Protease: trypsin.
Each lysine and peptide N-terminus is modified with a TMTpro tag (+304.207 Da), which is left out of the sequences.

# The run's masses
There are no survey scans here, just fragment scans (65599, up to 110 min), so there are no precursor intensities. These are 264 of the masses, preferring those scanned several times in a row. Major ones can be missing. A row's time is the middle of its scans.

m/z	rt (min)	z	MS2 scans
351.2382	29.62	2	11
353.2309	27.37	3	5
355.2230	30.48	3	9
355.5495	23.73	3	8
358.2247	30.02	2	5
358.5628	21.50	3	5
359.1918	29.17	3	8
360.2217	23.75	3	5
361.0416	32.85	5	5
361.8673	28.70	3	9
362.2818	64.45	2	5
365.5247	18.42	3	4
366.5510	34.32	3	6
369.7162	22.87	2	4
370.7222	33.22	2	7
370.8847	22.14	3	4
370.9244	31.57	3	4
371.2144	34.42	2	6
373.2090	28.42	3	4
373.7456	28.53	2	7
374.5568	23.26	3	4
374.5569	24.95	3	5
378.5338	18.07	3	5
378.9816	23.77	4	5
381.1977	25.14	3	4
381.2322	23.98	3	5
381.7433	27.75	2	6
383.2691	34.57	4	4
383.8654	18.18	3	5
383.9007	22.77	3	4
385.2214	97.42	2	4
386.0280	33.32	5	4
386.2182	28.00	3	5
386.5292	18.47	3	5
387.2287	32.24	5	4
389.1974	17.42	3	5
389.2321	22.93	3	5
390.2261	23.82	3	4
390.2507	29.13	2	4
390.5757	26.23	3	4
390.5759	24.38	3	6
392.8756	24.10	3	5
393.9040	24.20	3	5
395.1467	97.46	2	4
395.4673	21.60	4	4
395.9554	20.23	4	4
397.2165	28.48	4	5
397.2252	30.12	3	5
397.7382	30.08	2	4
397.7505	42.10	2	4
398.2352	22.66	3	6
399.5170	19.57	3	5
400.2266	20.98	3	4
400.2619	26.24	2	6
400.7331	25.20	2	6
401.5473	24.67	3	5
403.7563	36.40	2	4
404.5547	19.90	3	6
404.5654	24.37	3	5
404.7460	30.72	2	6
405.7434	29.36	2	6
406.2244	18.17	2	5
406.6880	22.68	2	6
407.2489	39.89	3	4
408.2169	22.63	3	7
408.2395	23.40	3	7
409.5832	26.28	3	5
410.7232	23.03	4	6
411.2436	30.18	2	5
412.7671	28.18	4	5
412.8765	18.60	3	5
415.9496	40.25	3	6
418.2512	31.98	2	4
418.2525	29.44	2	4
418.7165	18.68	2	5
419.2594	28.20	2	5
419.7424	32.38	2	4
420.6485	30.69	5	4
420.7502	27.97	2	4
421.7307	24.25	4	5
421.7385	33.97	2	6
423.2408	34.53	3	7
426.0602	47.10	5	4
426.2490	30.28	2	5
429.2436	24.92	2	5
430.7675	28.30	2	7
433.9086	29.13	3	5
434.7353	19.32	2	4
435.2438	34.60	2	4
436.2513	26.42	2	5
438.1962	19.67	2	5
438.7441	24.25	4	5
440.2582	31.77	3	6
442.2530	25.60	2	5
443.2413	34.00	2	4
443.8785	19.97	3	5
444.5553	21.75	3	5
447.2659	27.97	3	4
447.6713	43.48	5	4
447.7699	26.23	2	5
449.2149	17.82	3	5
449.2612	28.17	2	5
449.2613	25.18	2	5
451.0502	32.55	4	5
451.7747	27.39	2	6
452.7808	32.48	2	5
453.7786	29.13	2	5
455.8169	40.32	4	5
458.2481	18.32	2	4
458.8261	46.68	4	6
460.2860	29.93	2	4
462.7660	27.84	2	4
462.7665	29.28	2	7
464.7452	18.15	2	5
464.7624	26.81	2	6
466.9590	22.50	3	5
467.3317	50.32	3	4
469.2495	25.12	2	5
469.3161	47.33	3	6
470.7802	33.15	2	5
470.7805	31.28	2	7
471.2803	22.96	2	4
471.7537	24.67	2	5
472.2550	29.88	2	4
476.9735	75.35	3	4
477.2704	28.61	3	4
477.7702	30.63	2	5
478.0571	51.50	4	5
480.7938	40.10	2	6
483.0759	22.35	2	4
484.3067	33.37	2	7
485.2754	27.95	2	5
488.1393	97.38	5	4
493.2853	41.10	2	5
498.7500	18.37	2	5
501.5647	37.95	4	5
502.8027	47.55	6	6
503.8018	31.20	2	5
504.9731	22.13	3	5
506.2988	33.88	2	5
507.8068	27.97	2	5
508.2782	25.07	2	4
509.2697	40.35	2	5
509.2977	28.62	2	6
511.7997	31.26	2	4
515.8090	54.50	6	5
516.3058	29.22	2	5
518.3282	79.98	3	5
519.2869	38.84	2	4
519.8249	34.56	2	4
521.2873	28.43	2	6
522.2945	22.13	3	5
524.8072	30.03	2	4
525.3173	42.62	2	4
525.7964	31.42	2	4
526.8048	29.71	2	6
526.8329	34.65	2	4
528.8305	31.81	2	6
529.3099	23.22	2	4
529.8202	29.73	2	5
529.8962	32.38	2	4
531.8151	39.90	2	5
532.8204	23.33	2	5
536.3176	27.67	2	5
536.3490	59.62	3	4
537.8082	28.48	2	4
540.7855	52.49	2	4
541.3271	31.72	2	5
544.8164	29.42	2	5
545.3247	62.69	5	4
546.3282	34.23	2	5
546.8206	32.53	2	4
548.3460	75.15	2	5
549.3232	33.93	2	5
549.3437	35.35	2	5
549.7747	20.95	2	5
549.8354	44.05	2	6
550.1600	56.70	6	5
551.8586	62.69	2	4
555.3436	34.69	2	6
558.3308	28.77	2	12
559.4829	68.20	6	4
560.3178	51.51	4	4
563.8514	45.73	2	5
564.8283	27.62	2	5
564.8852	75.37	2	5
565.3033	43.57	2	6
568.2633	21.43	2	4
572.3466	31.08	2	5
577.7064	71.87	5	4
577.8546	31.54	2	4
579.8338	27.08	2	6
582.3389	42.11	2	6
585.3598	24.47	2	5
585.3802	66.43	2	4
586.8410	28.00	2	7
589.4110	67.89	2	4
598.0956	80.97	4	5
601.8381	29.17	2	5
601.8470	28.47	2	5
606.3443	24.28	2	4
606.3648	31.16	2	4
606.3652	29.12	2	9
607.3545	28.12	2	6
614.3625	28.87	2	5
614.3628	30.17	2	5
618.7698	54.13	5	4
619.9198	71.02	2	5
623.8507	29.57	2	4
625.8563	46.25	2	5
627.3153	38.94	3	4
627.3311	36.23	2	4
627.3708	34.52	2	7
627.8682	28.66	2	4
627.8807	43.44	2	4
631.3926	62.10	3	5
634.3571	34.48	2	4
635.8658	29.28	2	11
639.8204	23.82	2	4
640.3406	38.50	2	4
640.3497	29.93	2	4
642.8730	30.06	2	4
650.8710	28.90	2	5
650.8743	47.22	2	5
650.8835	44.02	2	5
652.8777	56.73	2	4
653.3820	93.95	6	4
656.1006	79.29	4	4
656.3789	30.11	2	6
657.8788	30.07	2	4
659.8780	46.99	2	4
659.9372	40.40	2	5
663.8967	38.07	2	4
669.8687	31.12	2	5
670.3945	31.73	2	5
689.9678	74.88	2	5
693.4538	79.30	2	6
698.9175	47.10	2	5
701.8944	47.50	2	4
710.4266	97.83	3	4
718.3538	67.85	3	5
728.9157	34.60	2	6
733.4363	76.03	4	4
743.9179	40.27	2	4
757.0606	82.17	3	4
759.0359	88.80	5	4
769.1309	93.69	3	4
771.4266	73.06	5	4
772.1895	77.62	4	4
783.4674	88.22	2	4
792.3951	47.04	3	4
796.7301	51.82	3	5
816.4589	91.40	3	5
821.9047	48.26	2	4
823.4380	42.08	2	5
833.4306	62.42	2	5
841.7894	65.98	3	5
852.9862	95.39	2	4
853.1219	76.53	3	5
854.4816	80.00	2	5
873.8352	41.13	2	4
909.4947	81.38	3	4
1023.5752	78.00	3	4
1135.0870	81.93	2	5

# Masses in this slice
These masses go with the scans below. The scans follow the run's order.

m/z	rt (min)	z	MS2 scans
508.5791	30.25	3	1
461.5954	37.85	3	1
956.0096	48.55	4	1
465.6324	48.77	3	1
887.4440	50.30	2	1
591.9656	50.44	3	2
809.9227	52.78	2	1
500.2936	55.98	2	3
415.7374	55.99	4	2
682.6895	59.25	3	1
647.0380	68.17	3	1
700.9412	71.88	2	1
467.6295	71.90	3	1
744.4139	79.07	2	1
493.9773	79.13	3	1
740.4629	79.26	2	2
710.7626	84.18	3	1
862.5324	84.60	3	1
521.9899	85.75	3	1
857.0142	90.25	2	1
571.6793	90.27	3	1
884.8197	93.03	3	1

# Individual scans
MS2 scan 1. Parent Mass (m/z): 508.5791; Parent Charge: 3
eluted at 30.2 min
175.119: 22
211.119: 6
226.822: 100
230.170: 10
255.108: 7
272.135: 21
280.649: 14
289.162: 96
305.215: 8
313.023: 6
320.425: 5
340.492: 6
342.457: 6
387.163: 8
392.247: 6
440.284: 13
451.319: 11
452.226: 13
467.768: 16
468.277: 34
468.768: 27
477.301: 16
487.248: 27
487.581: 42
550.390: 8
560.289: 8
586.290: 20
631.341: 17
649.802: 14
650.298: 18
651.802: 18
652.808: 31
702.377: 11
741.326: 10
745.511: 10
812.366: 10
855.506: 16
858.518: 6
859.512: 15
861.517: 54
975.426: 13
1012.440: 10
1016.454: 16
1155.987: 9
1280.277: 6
Interpretation: YYAM(+15.99)DRDNR (99%)
Identified fragments:
175.119 → y1+
289.162 → y2+
560.289 → y4+
280.649 → y4++
468.277 → b1+
631.341 → b2+
702.377 → b3+
272.135 → y2-NH3+
387.163 → y3-NH3+
440.284 → a1+
487.248 → precursor-CH4SO+++
305.215 → cleaved tag
487.581 → precursor-CH4SO+++ M+1

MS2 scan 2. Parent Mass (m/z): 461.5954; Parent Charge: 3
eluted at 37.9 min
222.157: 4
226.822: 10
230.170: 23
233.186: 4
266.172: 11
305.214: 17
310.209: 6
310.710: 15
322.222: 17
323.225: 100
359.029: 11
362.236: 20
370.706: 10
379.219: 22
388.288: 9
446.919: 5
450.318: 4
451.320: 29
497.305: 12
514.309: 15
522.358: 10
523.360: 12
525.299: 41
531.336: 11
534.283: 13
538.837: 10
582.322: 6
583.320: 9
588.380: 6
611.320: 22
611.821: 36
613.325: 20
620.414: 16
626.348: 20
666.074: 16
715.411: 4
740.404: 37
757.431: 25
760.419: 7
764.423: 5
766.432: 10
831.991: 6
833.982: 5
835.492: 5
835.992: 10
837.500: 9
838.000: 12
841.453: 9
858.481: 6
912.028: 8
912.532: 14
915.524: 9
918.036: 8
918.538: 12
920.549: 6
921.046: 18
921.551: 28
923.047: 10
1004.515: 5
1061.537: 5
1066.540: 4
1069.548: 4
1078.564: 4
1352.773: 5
Interpretation: GYTPESIRR (95%)
Identified fragments:
531.336 → y4+
266.172 → y4++
757.431 → y6+
379.219 → y6++
858.481 → y7+
362.236 → b1+
525.299 → b2+
626.348 → b3+
514.309 → y4-NH3+
740.404 → y6-NH3+
370.706 → y6-NH3++
841.453 → y7-NH3+
1004.515 → y8-NH3+
497.305 → a2+
583.320 → int. PESIR
305.214 → cleaved tag

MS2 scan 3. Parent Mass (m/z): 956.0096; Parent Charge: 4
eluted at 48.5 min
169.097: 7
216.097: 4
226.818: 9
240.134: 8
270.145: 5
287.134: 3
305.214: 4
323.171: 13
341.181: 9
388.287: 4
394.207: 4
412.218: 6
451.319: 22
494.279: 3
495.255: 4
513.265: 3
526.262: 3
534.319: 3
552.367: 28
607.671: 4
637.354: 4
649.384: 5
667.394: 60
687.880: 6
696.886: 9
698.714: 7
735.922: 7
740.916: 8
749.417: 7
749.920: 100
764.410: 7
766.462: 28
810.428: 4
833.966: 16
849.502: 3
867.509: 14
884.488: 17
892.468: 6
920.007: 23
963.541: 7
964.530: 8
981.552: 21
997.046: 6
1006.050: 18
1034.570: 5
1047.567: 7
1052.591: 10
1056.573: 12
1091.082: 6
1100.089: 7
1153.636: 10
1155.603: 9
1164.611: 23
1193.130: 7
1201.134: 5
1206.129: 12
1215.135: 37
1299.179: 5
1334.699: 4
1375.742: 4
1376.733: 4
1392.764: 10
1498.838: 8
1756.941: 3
Interpretation: TQTEQSSKPATAATTSETPAATANTVDTK (99%)
Identified fragments:
451.319 → y1+
552.367 → y2+
667.394 → y3+
766.462 → y4+
867.509 → y5+
981.552 → y6+
1052.591 → y7+
1153.636 → y8+
1392.764 → y11+
696.886 → y11++
534.319 → b2+
764.410 → b4+
892.468 → b5+
1498.838 → b8+
749.920 → b8++
833.966 → b10++
884.488 → b11++
920.007 → b12++
1006.050 → b14++
1056.573 → b15++
1100.089 → b16++
1164.611 → b17++
1215.135 → b18++
1299.179 → b20++
1334.699 → b21++
649.384 → y3-H2O+
849.502 → y5-H2O+
963.541 → y6-H2O+
964.530 → y6-NH3+
1034.570 → y7-H2O+
1375.742 → y11-NH3+
687.880 → y11-H2O++
740.916 → b8-H2O++
997.046 → b14-H2O++
1047.567 → b15-H2O++
1091.082 → b16-H2O++
1155.603 → b17-H2O++
1206.129 → b18-H2O++
169.097 → int. PA
216.097 → int. QS
240.134 → int. PAA
270.145 → int. PAT
287.134 → int. TAN
341.181 → int. PATA
412.218 → int. PATAA
513.265 → int. PATAAT
526.262 → int. PAATAN
305.214 → cleaved tag

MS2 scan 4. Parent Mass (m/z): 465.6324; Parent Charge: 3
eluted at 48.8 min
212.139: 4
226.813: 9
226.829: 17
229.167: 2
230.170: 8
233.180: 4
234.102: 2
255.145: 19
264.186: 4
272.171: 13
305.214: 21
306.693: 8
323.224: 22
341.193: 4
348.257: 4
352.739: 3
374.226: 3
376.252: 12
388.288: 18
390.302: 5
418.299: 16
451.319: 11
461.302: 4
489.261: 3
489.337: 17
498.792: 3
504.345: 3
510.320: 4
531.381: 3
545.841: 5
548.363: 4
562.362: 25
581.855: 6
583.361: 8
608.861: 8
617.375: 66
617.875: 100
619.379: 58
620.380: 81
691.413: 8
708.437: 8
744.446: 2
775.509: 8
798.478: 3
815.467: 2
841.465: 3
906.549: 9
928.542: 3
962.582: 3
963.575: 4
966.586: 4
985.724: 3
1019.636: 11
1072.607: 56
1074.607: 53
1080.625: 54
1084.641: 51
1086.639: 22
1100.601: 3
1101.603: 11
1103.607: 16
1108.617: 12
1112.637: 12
Interpretation: ALMAKPR (75%)
Identified fragments:
272.171 → y2+
352.739 → y3++
775.509 → y4+
906.549 → y5+
1019.636 → y6+
510.320 → y6++
376.252 → b1+
489.337 → b2+
620.380 → b3+
691.413 → b4+
562.362 → b5++
255.145 → y2-NH3+
348.257 → a1+
305.214 → cleaved tag

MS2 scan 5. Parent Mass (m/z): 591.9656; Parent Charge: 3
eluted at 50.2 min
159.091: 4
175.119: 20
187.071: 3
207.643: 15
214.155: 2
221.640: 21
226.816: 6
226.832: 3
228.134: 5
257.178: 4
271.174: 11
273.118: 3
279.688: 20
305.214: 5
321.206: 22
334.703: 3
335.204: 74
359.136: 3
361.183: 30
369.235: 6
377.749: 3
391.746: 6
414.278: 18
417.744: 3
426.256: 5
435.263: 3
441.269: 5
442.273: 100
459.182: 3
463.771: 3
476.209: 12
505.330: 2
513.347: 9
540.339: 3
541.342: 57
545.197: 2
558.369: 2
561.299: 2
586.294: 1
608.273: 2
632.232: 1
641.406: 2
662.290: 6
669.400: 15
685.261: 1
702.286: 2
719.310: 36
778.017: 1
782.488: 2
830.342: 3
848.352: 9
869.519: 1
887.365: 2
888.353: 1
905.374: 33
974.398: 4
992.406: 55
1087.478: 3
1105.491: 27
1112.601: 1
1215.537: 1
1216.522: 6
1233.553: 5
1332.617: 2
Interpretation: HVQLSGEGWDADR (99%)
Identified fragments:
175.119 → y1+
361.183 → y3+
476.209 → y4+
662.290 → y5+
719.310 → y6+
848.352 → y7+
905.374 → y8+
992.406 → y9+
1105.491 → y10+
1233.553 → y11+
1332.617 → y12+
442.273 → b1+
221.640 → b1++
541.342 → b2+
271.174 → b2++
669.400 → b3+
335.204 → b3++
782.488 → b4+
391.746 → b4++
869.519 → b5+
435.263 → b5++
463.771 → b6++
1112.601 → b8+
273.118 → y2-NH3+
459.182 → y4-NH3+
702.286 → y6-NH3+
830.342 → y7-H2O+
887.365 → y8-H2O+
888.353 → y8-NH3+
974.398 → y9-H2O+
1087.478 → y10-H2O+
1215.537 → y11-H2O+
1216.522 → y11-NH3+
608.273 → y11-H2O++
426.256 → b5-H2O++
414.278 → a1+
513.347 → a2+
641.406 → a3+
586.294 → precursor-NH3+++
187.071 → int. GE
228.134 → int. VQ
359.136 → int. GWD
159.091 → immonium W
305.214 → cleaved tag

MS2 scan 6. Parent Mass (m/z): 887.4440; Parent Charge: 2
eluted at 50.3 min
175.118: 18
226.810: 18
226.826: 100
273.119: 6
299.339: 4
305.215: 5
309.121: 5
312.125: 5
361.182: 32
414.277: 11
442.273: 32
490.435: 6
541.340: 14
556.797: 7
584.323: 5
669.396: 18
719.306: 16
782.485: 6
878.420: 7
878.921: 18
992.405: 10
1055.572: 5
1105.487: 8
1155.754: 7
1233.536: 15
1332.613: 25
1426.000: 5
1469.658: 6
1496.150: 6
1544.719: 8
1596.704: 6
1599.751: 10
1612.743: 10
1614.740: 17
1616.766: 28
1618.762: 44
The same neutral mass as scan 5, at another charge and at about the same time. The peaks in common include scan 5's b4+, y1+, y3+, y6+, y9+, y10+, y11+ and y12+.
Interpretation: HVQLSGEGWDADR (99%)
Identified fragments:
175.118 → y1+
361.182 → y3+
719.306 → y6+
992.405 → y9+
1105.487 → y10+
1233.536 → y11+
1332.613 → y12+
442.273 → b1+
541.340 → b2+
669.396 → b3+
782.485 → b4+
1055.572 → b7+
556.797 → b8++
1599.751 → b12+
273.119 → y2-NH3+
414.277 → a1+
878.921 → precursor-NH3++
305.215 → cleaved tag

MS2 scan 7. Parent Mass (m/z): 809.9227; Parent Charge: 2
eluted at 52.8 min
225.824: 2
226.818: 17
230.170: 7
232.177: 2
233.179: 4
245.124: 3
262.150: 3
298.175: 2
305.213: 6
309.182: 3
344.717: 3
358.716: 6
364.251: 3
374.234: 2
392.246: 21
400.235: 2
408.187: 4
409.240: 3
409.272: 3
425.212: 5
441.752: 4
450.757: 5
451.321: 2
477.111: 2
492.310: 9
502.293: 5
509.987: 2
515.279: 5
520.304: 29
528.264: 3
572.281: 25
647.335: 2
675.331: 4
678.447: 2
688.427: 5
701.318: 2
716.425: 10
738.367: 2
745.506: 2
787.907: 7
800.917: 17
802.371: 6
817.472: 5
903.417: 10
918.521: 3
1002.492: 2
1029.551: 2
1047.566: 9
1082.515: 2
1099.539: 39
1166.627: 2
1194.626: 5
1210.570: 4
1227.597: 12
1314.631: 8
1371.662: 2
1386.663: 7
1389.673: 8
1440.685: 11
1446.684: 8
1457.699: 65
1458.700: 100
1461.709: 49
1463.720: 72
Interpretation: SQPVTTEFYSR (99%)
Identified fragments:
262.150 → y2+
425.212 → y3+
572.281 → y4+
701.318 → y5+
802.371 → y6+
903.417 → y7+
1002.492 → y8+
1099.539 → y9+
1227.597 → y10+
392.246 → b1+
520.304 → b2+
716.425 → b4+
817.472 → b5+
918.521 → b6+
1047.566 → b7+
1194.626 → b8+
245.124 → y2-NH3+
408.187 → y3-NH3+
1082.515 → y9-NH3+
1210.570 → y10-NH3+
502.293 → b2-H2O+
1029.551 → b7-H2O+
364.251 → a1+
492.310 → a2+
688.427 → a4+
1166.627 → a8+
800.917 → precursor-H2O++
298.175 → int. PVT
528.264 → int. PVTTE
675.331 → int. PVTTEF
305.213 → cleaved tag

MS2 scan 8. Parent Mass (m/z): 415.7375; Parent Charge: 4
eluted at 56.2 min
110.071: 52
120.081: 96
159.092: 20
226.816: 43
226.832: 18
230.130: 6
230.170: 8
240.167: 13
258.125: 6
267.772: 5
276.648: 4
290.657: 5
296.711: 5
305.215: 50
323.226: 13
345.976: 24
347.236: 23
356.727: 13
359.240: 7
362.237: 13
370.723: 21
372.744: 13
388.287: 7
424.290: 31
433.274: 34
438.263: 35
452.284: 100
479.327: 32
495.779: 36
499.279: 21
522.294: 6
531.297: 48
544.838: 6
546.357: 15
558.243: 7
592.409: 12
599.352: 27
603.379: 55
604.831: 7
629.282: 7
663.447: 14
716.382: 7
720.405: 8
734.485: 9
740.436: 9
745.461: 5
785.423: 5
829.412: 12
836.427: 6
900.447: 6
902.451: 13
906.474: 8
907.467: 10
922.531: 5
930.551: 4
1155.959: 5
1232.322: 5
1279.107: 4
Interpretation: FFADMHRK (99%)
Identified fragments:
372.744 → y3++
438.263 → y4++
495.779 → y5++
531.297 → y6++
604.831 → y7++
452.284 → b1+
599.352 → b2+
785.423 → b4+
522.294 → y6-H2O++
424.290 → a1+
110.071 → immonium H
120.081 → immonium F
305.215 → cleaved tag

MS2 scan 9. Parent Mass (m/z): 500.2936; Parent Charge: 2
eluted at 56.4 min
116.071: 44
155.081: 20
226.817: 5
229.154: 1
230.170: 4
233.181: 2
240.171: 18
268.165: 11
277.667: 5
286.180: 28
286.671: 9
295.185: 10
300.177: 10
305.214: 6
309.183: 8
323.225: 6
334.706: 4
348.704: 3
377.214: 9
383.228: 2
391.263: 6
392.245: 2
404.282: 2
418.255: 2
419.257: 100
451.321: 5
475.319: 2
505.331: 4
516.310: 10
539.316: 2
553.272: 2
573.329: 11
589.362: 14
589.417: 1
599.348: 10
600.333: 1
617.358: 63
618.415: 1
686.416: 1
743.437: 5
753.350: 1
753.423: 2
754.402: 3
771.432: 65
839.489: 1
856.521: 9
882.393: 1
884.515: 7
Interpretation: NPTPGIP (99%)
Identified fragments:
116.071 → y1+
229.154 → y2+
286.180 → y3+
383.228 → y4+
419.257 → b1+
516.310 → b2+
617.358 → b3+
771.432 → b5+
884.515 → b6+
268.165 → y3-H2O+
599.348 → b3-H2O+
600.333 → b3-NH3+
753.423 → b5-H2O+
754.402 → b5-NH3+
391.263 → a1+
589.362 → a3+
743.437 → a5+
856.521 → a6+
155.081 → int. PG
305.214 → cleaved tag

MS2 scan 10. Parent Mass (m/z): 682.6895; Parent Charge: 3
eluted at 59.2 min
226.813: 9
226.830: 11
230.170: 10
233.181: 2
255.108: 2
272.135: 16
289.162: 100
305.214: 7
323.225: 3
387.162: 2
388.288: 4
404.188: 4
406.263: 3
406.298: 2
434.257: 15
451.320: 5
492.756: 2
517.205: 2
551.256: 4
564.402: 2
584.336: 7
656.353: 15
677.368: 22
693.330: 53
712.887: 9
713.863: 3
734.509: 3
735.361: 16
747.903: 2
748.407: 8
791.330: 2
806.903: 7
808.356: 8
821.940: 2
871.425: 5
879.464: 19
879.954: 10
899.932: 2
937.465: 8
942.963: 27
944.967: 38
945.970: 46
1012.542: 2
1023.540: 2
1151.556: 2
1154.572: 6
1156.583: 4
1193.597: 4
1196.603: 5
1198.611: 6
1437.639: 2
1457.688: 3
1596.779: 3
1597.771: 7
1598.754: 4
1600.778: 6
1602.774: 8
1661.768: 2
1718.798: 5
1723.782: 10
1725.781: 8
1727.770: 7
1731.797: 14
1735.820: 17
Interpretation: EWDKADAAFDNR (99%)
Identified fragments:
289.162 → y2+
404.188 → y3+
551.256 → y4+
693.330 → y6+
808.356 → y7+
656.353 → y9++
713.863 → y10++
806.903 → y11++
434.257 → b1+
735.361 → b3+
584.336 → b4++
677.368 → b6++
712.887 → b7++
748.407 → b8++
821.940 → b9++
272.135 → y2-NH3+
387.162 → y3-NH3+
791.330 → y7-NH3+
406.263 → a1+
305.214 → cleaved tag

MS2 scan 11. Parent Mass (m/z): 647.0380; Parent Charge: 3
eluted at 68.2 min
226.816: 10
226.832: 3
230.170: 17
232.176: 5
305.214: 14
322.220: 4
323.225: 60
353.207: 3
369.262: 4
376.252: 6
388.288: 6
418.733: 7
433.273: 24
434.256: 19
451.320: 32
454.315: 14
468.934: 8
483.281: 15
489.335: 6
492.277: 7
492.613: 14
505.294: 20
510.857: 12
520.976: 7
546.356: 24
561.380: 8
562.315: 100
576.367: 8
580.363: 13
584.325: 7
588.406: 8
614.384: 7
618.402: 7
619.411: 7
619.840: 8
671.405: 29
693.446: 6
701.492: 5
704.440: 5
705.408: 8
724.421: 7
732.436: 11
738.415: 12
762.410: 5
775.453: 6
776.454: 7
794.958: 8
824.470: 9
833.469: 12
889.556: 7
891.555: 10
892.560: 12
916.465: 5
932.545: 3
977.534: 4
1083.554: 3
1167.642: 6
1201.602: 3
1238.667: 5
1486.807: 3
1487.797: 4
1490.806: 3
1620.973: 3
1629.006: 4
Interpretation: ASLEQVDQAIEK (90%)
Identified fragments:
451.320 → y1+
580.363 → y2+
693.446 → y3+
376.252 → b1+
576.367 → b3+
705.408 → b4+
833.469 → b5+
932.545 → b6+
305.214 → cleaved tag

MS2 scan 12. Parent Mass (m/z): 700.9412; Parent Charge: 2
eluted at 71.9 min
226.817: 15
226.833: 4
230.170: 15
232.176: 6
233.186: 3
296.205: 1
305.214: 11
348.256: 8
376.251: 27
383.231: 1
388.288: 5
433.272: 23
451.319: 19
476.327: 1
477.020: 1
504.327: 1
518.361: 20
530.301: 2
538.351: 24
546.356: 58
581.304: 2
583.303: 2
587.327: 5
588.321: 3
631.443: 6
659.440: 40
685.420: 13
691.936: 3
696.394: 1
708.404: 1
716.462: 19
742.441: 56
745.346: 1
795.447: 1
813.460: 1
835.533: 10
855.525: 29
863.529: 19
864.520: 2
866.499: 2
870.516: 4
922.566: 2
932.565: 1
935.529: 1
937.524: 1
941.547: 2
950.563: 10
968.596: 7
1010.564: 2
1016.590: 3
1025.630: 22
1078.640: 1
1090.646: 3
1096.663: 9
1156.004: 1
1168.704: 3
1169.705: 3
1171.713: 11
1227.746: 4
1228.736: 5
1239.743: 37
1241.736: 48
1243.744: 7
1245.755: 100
Interpretation: AGLIGFSK (99%)
Identified fragments:
451.319 → y1+
538.351 → y2+
685.420 → y3+
742.441 → y4+
855.525 → y5+
1025.630 → y7+
376.251 → b1+
433.272 → b2+
546.356 → b3+
659.440 → b4+
716.462 → b5+
863.529 → b6+
950.563 → b7+
348.256 → a1+
518.361 → a3+
631.443 → a4+
835.533 → a6+
922.566 → a7+
691.936 → precursor-H2O++
305.214 → cleaved tag

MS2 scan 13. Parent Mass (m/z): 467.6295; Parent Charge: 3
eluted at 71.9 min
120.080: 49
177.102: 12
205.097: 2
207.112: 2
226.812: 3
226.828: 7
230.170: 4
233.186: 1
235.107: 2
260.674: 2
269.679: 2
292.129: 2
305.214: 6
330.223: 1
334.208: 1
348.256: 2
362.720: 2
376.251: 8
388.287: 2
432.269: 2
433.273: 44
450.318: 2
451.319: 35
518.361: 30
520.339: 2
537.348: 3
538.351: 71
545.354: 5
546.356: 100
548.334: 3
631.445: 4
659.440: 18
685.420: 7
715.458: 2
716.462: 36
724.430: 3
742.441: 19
The same neutral mass as scan 12, in a different charge state and at about the same time. The peaks in common include that scan's b2+, b3+, b4+, b5+, y1+, y2+, y3+ and y4+.
Interpretation: AGLIGFSK (99%)
Identified fragments:
451.319 → y1+
538.351 → y2+
269.679 → y2++
685.420 → y3+
742.441 → y4+
376.251 → b1+
433.273 → b2+
546.356 → b3+
659.440 → b4+
716.462 → b5+
520.339 → y2-H2O+
260.674 → y2-H2O++
334.208 → y3-H2O++
724.430 → y4-H2O+
362.720 → y4-H2O++
348.256 → a1+
518.361 → a3+
631.445 → a4+
177.102 → int. GF-CO
205.097 → int. GF
207.112 → int. FS-CO
235.107 → int. FS
292.129 → int. GFS
120.080 → immonium F
305.214 → cleaved tag

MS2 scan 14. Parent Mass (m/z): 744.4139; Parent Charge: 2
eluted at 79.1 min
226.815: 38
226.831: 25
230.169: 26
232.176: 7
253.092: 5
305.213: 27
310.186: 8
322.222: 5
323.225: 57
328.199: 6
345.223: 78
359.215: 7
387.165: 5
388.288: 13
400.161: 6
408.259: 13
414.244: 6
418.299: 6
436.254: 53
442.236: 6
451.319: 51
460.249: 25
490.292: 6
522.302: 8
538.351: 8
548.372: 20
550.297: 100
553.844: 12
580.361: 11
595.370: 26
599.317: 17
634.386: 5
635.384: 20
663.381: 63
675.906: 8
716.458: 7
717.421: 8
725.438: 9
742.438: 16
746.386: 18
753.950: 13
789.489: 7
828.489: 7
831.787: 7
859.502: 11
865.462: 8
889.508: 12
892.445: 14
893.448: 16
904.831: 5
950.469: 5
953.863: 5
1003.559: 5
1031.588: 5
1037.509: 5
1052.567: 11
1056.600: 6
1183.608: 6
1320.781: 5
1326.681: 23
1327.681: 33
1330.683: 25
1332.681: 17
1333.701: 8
Interpretation: MYFFGSK (99%)
Identified fragments:
451.319 → y1+
538.351 → y2+
595.370 → y3+
742.438 → y4+
889.508 → y5+
1052.567 → y6+
436.254 → b1+
599.317 → b2+
746.386 → b3+
893.448 → b4+
950.469 → b5+
1037.509 → b6+
408.259 → a1+
865.462 → a4+
305.213 → cleaved tag

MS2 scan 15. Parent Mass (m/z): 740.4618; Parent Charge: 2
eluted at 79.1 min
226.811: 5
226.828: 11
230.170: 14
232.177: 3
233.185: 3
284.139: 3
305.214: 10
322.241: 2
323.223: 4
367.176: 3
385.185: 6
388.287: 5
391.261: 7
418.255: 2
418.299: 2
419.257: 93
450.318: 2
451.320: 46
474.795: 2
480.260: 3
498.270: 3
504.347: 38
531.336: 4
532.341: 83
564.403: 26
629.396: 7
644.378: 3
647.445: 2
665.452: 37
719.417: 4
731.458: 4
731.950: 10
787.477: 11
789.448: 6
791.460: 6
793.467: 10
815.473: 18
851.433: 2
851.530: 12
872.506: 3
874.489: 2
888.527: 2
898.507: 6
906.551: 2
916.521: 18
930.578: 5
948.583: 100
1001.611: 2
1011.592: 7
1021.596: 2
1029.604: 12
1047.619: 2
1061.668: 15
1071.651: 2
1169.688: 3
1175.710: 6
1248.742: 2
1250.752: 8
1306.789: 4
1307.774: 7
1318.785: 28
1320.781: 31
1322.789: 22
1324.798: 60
Interpretation: NLPWTLK (99%)
Identified fragments:
451.320 → y1+
564.403 → y2+
665.452 → y3+
851.530 → y4+
948.583 → y5+
474.795 → y5++
1061.668 → y6+
531.336 → y6++
419.257 → b1+
532.341 → b2+
629.396 → b3+
815.473 → b4+
916.521 → b5+
1029.604 → b6+
647.445 → y3-H2O+
930.578 → y5-H2O+
898.507 → b5-H2O+
1011.592 → b6-H2O+
391.261 → a1+
504.347 → a2+
787.477 → a4+
888.527 → a5+
1001.611 → a6+
731.458 → precursor-H2O++
731.950 → precursor-NH3++
284.139 → int. PW
367.176 → int. PWT-H2O
385.185 → int. PWT
498.270 → int. LPWT
305.214 → cleaved tag

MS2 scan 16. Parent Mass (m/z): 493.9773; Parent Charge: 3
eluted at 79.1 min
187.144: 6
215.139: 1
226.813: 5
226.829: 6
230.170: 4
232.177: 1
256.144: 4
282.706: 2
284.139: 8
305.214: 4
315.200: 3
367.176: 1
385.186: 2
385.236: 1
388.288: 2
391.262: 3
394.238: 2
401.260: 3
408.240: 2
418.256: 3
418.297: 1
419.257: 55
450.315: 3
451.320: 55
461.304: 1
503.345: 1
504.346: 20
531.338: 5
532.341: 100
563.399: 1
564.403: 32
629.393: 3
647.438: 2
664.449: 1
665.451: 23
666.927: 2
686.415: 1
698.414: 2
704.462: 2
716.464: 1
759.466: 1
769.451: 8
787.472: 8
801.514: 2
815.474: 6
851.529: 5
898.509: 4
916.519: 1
The same neutral mass as scan 15, at another charge and at about the same time. Recurring here: scan 15's b3+, b4+, b5+, y1+, y2+, y3+, y4+ and y6++.
Interpretation: NLPWTLK (99%)
Identified fragments:
451.320 → y1+
564.403 → y2+
282.706 → y2++
665.451 → y3+
851.529 → y4+
531.338 → y6++
419.257 → b1+
532.341 → b2+
629.393 → b3+
815.474 → b4+
916.519 → b5+
647.438 → y3-H2O+
898.509 → b5-H2O+
391.262 → a1+
504.346 → a2+
187.144 → int. TL-CO
215.139 → int. TL
256.144 → int. PW-CO
284.139 → int. PW
367.176 → int. PWT-H2O
385.186 → int. PWT
305.214 → cleaved tag

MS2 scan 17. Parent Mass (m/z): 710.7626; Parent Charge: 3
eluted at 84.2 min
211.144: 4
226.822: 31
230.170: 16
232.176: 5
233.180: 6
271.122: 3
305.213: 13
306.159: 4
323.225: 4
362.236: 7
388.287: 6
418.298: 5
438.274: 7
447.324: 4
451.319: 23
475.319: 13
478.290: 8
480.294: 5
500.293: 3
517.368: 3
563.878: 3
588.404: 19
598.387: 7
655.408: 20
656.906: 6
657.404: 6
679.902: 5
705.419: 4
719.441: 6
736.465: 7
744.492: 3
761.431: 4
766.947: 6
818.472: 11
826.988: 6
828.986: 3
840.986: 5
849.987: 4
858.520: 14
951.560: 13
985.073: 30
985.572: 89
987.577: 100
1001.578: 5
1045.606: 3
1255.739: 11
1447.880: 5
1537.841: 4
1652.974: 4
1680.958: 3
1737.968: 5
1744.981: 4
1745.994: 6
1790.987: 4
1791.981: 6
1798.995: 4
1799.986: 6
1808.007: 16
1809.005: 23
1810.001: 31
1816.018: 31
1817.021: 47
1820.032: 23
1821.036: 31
Interpretation: GIIMRPLLNYGFK (99%)
Identified fragments:
451.319 → y1+
598.387 → y2+
655.408 → y3+
818.472 → y4+
1045.606 → y6+
1255.739 → y8+
362.236 → b1+
475.319 → b2+
588.404 → b3+
719.441 → b4+
438.274 → b5++
656.906 → b9++
766.947 → b11++
858.520 → b5-NH3+
478.290 → b6-NH3++
447.324 → a2+
305.213 → cleaved tag
657.404 → b9++ M+1

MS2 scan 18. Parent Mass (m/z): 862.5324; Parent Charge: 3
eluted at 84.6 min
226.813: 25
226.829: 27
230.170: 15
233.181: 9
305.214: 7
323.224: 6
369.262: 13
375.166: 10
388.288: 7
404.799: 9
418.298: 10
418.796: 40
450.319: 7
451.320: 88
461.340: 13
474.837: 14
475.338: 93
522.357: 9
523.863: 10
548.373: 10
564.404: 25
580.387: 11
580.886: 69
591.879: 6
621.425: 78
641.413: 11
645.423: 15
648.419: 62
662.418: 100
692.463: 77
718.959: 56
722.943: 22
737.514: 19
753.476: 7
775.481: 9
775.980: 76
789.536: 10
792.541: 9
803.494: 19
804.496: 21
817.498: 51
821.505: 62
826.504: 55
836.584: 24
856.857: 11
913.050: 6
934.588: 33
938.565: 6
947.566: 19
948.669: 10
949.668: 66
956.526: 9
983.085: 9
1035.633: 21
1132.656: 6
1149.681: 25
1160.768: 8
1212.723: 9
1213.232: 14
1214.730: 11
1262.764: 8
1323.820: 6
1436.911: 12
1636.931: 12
Interpretation: KVLPNYLNTLEAGLK (99%)
Identified fragments:
451.320 → y1+
564.404 → y2+
621.425 → y3+
692.463 → y4+
821.505 → y5+
934.588 → y6+
1035.633 → y7+
1149.681 → y8+
1262.764 → y9+
1636.931 → y12+
737.514 → b1+
369.262 → b1++
836.584 → b2+
418.796 → b2++
949.668 → b3+
475.338 → b3++
523.863 → b4++
1160.768 → b5+
580.886 → b5++
1323.820 → b6+
662.418 → b6++
1436.911 → b7+
718.959 → b7++
775.980 → b8++
826.504 → b9++
947.566 → b11++
983.085 → b12++
803.494 → y5-H2O+
1132.656 → y8-NH3+
817.498 → b9-H2O++
938.565 → b11-H2O++
856.857 → precursor-NH3+++
375.166 → int. PNY
305.214 → cleaved tag

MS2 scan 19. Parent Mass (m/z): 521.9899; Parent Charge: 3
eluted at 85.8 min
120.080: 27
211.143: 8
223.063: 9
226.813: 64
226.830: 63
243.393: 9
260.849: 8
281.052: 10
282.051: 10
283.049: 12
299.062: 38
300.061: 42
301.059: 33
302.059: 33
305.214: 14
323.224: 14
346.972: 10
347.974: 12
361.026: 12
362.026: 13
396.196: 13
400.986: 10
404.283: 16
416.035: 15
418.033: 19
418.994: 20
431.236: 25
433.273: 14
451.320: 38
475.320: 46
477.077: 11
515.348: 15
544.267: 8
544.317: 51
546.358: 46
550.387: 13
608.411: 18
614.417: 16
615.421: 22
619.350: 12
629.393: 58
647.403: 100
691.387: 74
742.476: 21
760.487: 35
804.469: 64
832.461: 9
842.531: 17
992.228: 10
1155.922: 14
Interpretation: VAATILFLQQR (99%)
Identified fragments:
431.236 → y3+
544.317 → y4+
691.387 → y5+
804.469 → y6+
404.283 → b1+
475.320 → b2+
546.358 → b3+
647.403 → b4+
760.487 → b5+
629.393 → b4-H2O+
742.476 → b5-H2O+
120.080 → immonium F
305.214 → cleaved tag

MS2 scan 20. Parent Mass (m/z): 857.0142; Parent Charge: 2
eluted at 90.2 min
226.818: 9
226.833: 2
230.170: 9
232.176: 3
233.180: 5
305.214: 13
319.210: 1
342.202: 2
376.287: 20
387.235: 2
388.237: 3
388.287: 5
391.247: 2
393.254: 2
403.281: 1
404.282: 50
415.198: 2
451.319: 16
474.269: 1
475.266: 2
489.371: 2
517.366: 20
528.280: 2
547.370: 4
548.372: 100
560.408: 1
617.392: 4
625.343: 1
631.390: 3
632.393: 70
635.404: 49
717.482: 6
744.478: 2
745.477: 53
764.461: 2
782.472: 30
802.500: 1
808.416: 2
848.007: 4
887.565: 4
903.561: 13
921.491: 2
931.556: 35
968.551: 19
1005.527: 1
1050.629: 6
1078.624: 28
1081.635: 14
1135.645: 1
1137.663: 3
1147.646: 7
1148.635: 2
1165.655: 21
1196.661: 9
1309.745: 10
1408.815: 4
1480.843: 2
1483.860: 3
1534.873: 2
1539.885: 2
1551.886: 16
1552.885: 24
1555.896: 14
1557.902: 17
Interpretation: VIDLWFSPK (99%)
Identified fragments:
451.319 → y1+
548.372 → y2+
635.404 → y3+
782.472 → y4+
968.551 → y5+
1081.635 → y6+
1196.661 → y7+
1309.745 → y8+
404.282 → b1+
517.366 → b2+
632.393 → b3+
745.477 → b4+
931.556 → b5+
1078.624 → b6+
1165.655 → b7+
617.392 → y3-H2O+
764.461 → y4-H2O+
1147.646 → b7-H2O+
376.287 → a1+
489.371 → a2+
717.482 → a4+
903.561 → a5+
1050.629 → a6+
1137.663 → a7+
848.007 → precursor-H2O++
342.202 → int. IDL
415.198 → int. DLW
528.280 → int. IDLW
305.214 → cleaved tag

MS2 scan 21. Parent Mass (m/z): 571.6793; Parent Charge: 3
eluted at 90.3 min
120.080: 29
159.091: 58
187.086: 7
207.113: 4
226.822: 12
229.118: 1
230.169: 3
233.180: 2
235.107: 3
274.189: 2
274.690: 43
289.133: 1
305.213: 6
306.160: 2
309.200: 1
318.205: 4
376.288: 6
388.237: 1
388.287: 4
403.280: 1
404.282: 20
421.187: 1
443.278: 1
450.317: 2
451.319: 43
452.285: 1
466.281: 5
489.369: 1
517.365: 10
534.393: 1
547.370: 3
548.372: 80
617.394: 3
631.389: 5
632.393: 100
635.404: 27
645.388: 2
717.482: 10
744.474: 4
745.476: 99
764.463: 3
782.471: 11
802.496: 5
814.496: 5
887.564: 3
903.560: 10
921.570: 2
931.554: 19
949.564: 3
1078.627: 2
The same neutral mass as scan 20, at another charge and at about the same time. The peaks in common include that scan's b3+, b4+, b5+, b6+, y1+, y2+, y3+ and y4+.
Interpretation: VIDLWFSPK (99%)
Identified fragments:
451.319 → y1+
548.372 → y2+
274.690 → y2++
635.404 → y3+
318.205 → y3++
782.471 → y4+
404.282 → b1+
517.365 → b2+
632.393 → b3+
745.476 → b4+
931.554 → b5+
1078.627 → b6+
617.394 → y3-H2O+
309.200 → y3-H2O++
764.463 → y4-H2O+
376.288 → a1+
489.369 → a2+
717.482 → a4+
903.560 → a5+
207.113 → int. FS-CO
229.118 → int. ID
235.107 → int. FS
421.187 → int. WFS
120.080 → immonium F
159.091 → immonium W
305.213 → cleaved tag

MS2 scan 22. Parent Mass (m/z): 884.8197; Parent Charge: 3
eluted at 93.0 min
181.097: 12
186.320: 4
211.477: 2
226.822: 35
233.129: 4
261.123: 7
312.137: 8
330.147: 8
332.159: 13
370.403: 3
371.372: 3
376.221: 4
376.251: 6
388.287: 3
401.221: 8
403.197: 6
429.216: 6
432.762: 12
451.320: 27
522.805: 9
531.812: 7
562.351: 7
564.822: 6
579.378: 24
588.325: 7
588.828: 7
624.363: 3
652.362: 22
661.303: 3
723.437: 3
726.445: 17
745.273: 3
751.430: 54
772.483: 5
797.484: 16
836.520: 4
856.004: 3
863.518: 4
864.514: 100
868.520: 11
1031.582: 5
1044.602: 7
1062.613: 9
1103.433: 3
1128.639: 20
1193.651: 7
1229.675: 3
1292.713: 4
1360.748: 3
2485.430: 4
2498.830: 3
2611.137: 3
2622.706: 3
Interpretation: AFEVLPTMVMTPYAAFQK (99%)
Identified fragments:
451.320 → y1+
579.378 → y2+
726.445 → y3+
797.484 → y4+
868.520 → y5+
1031.582 → y6+
1128.639 → y7+
564.822 → y7++
1229.675 → y8+
376.251 → b1+
652.362 → b3+
751.430 → b4+
864.514 → b5+
1062.613 → b7+
1193.651 → b8+
1292.713 → b9+
562.351 → y2-NH3+
1044.602 → b7-H2O+
624.363 → a3+
723.437 → a4+
836.520 → a5+
233.129 → int. PY-CO
261.123 → int. PY
312.137 → int. PTM-H2O
330.147 → int. PTM
332.159 → int. PYA
403.197 → int. PYAA
429.216 → int. PTMV
661.303 → int. PTMVMT

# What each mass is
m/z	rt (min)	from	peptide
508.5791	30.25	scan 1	YYAM(+15.99)DRDNR
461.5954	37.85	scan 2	GYTPESIRR
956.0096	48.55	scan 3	TQTEQSSKPATAATTSETPAATANTVDTK
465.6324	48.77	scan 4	ALMAKPR (uncertain)
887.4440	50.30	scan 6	HVQLSGEGWDADR
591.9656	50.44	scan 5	HVQLSGEGWDADR
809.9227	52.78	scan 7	SQPVTTEFYSR
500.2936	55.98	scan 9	NPTPGIP
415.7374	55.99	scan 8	FFADMHRK
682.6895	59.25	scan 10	EWDKADAAFDNR
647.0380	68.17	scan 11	ASLEQVDQAIEK
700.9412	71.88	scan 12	AGLIGFSK
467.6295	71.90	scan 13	AGLIGFSK
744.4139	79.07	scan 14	MYFFGSK
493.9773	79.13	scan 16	NLPWTLK
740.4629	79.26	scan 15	NLPWTLK
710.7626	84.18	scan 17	GIIMRPLLNYGFK
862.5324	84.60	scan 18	KVLPNYLNTLEAGLK
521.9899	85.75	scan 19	VAATILFLQQR
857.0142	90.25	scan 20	VIDLWFSPK
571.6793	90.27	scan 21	VIDLWFSPK
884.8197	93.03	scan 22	AFEVLPTMVMTPYAAFQK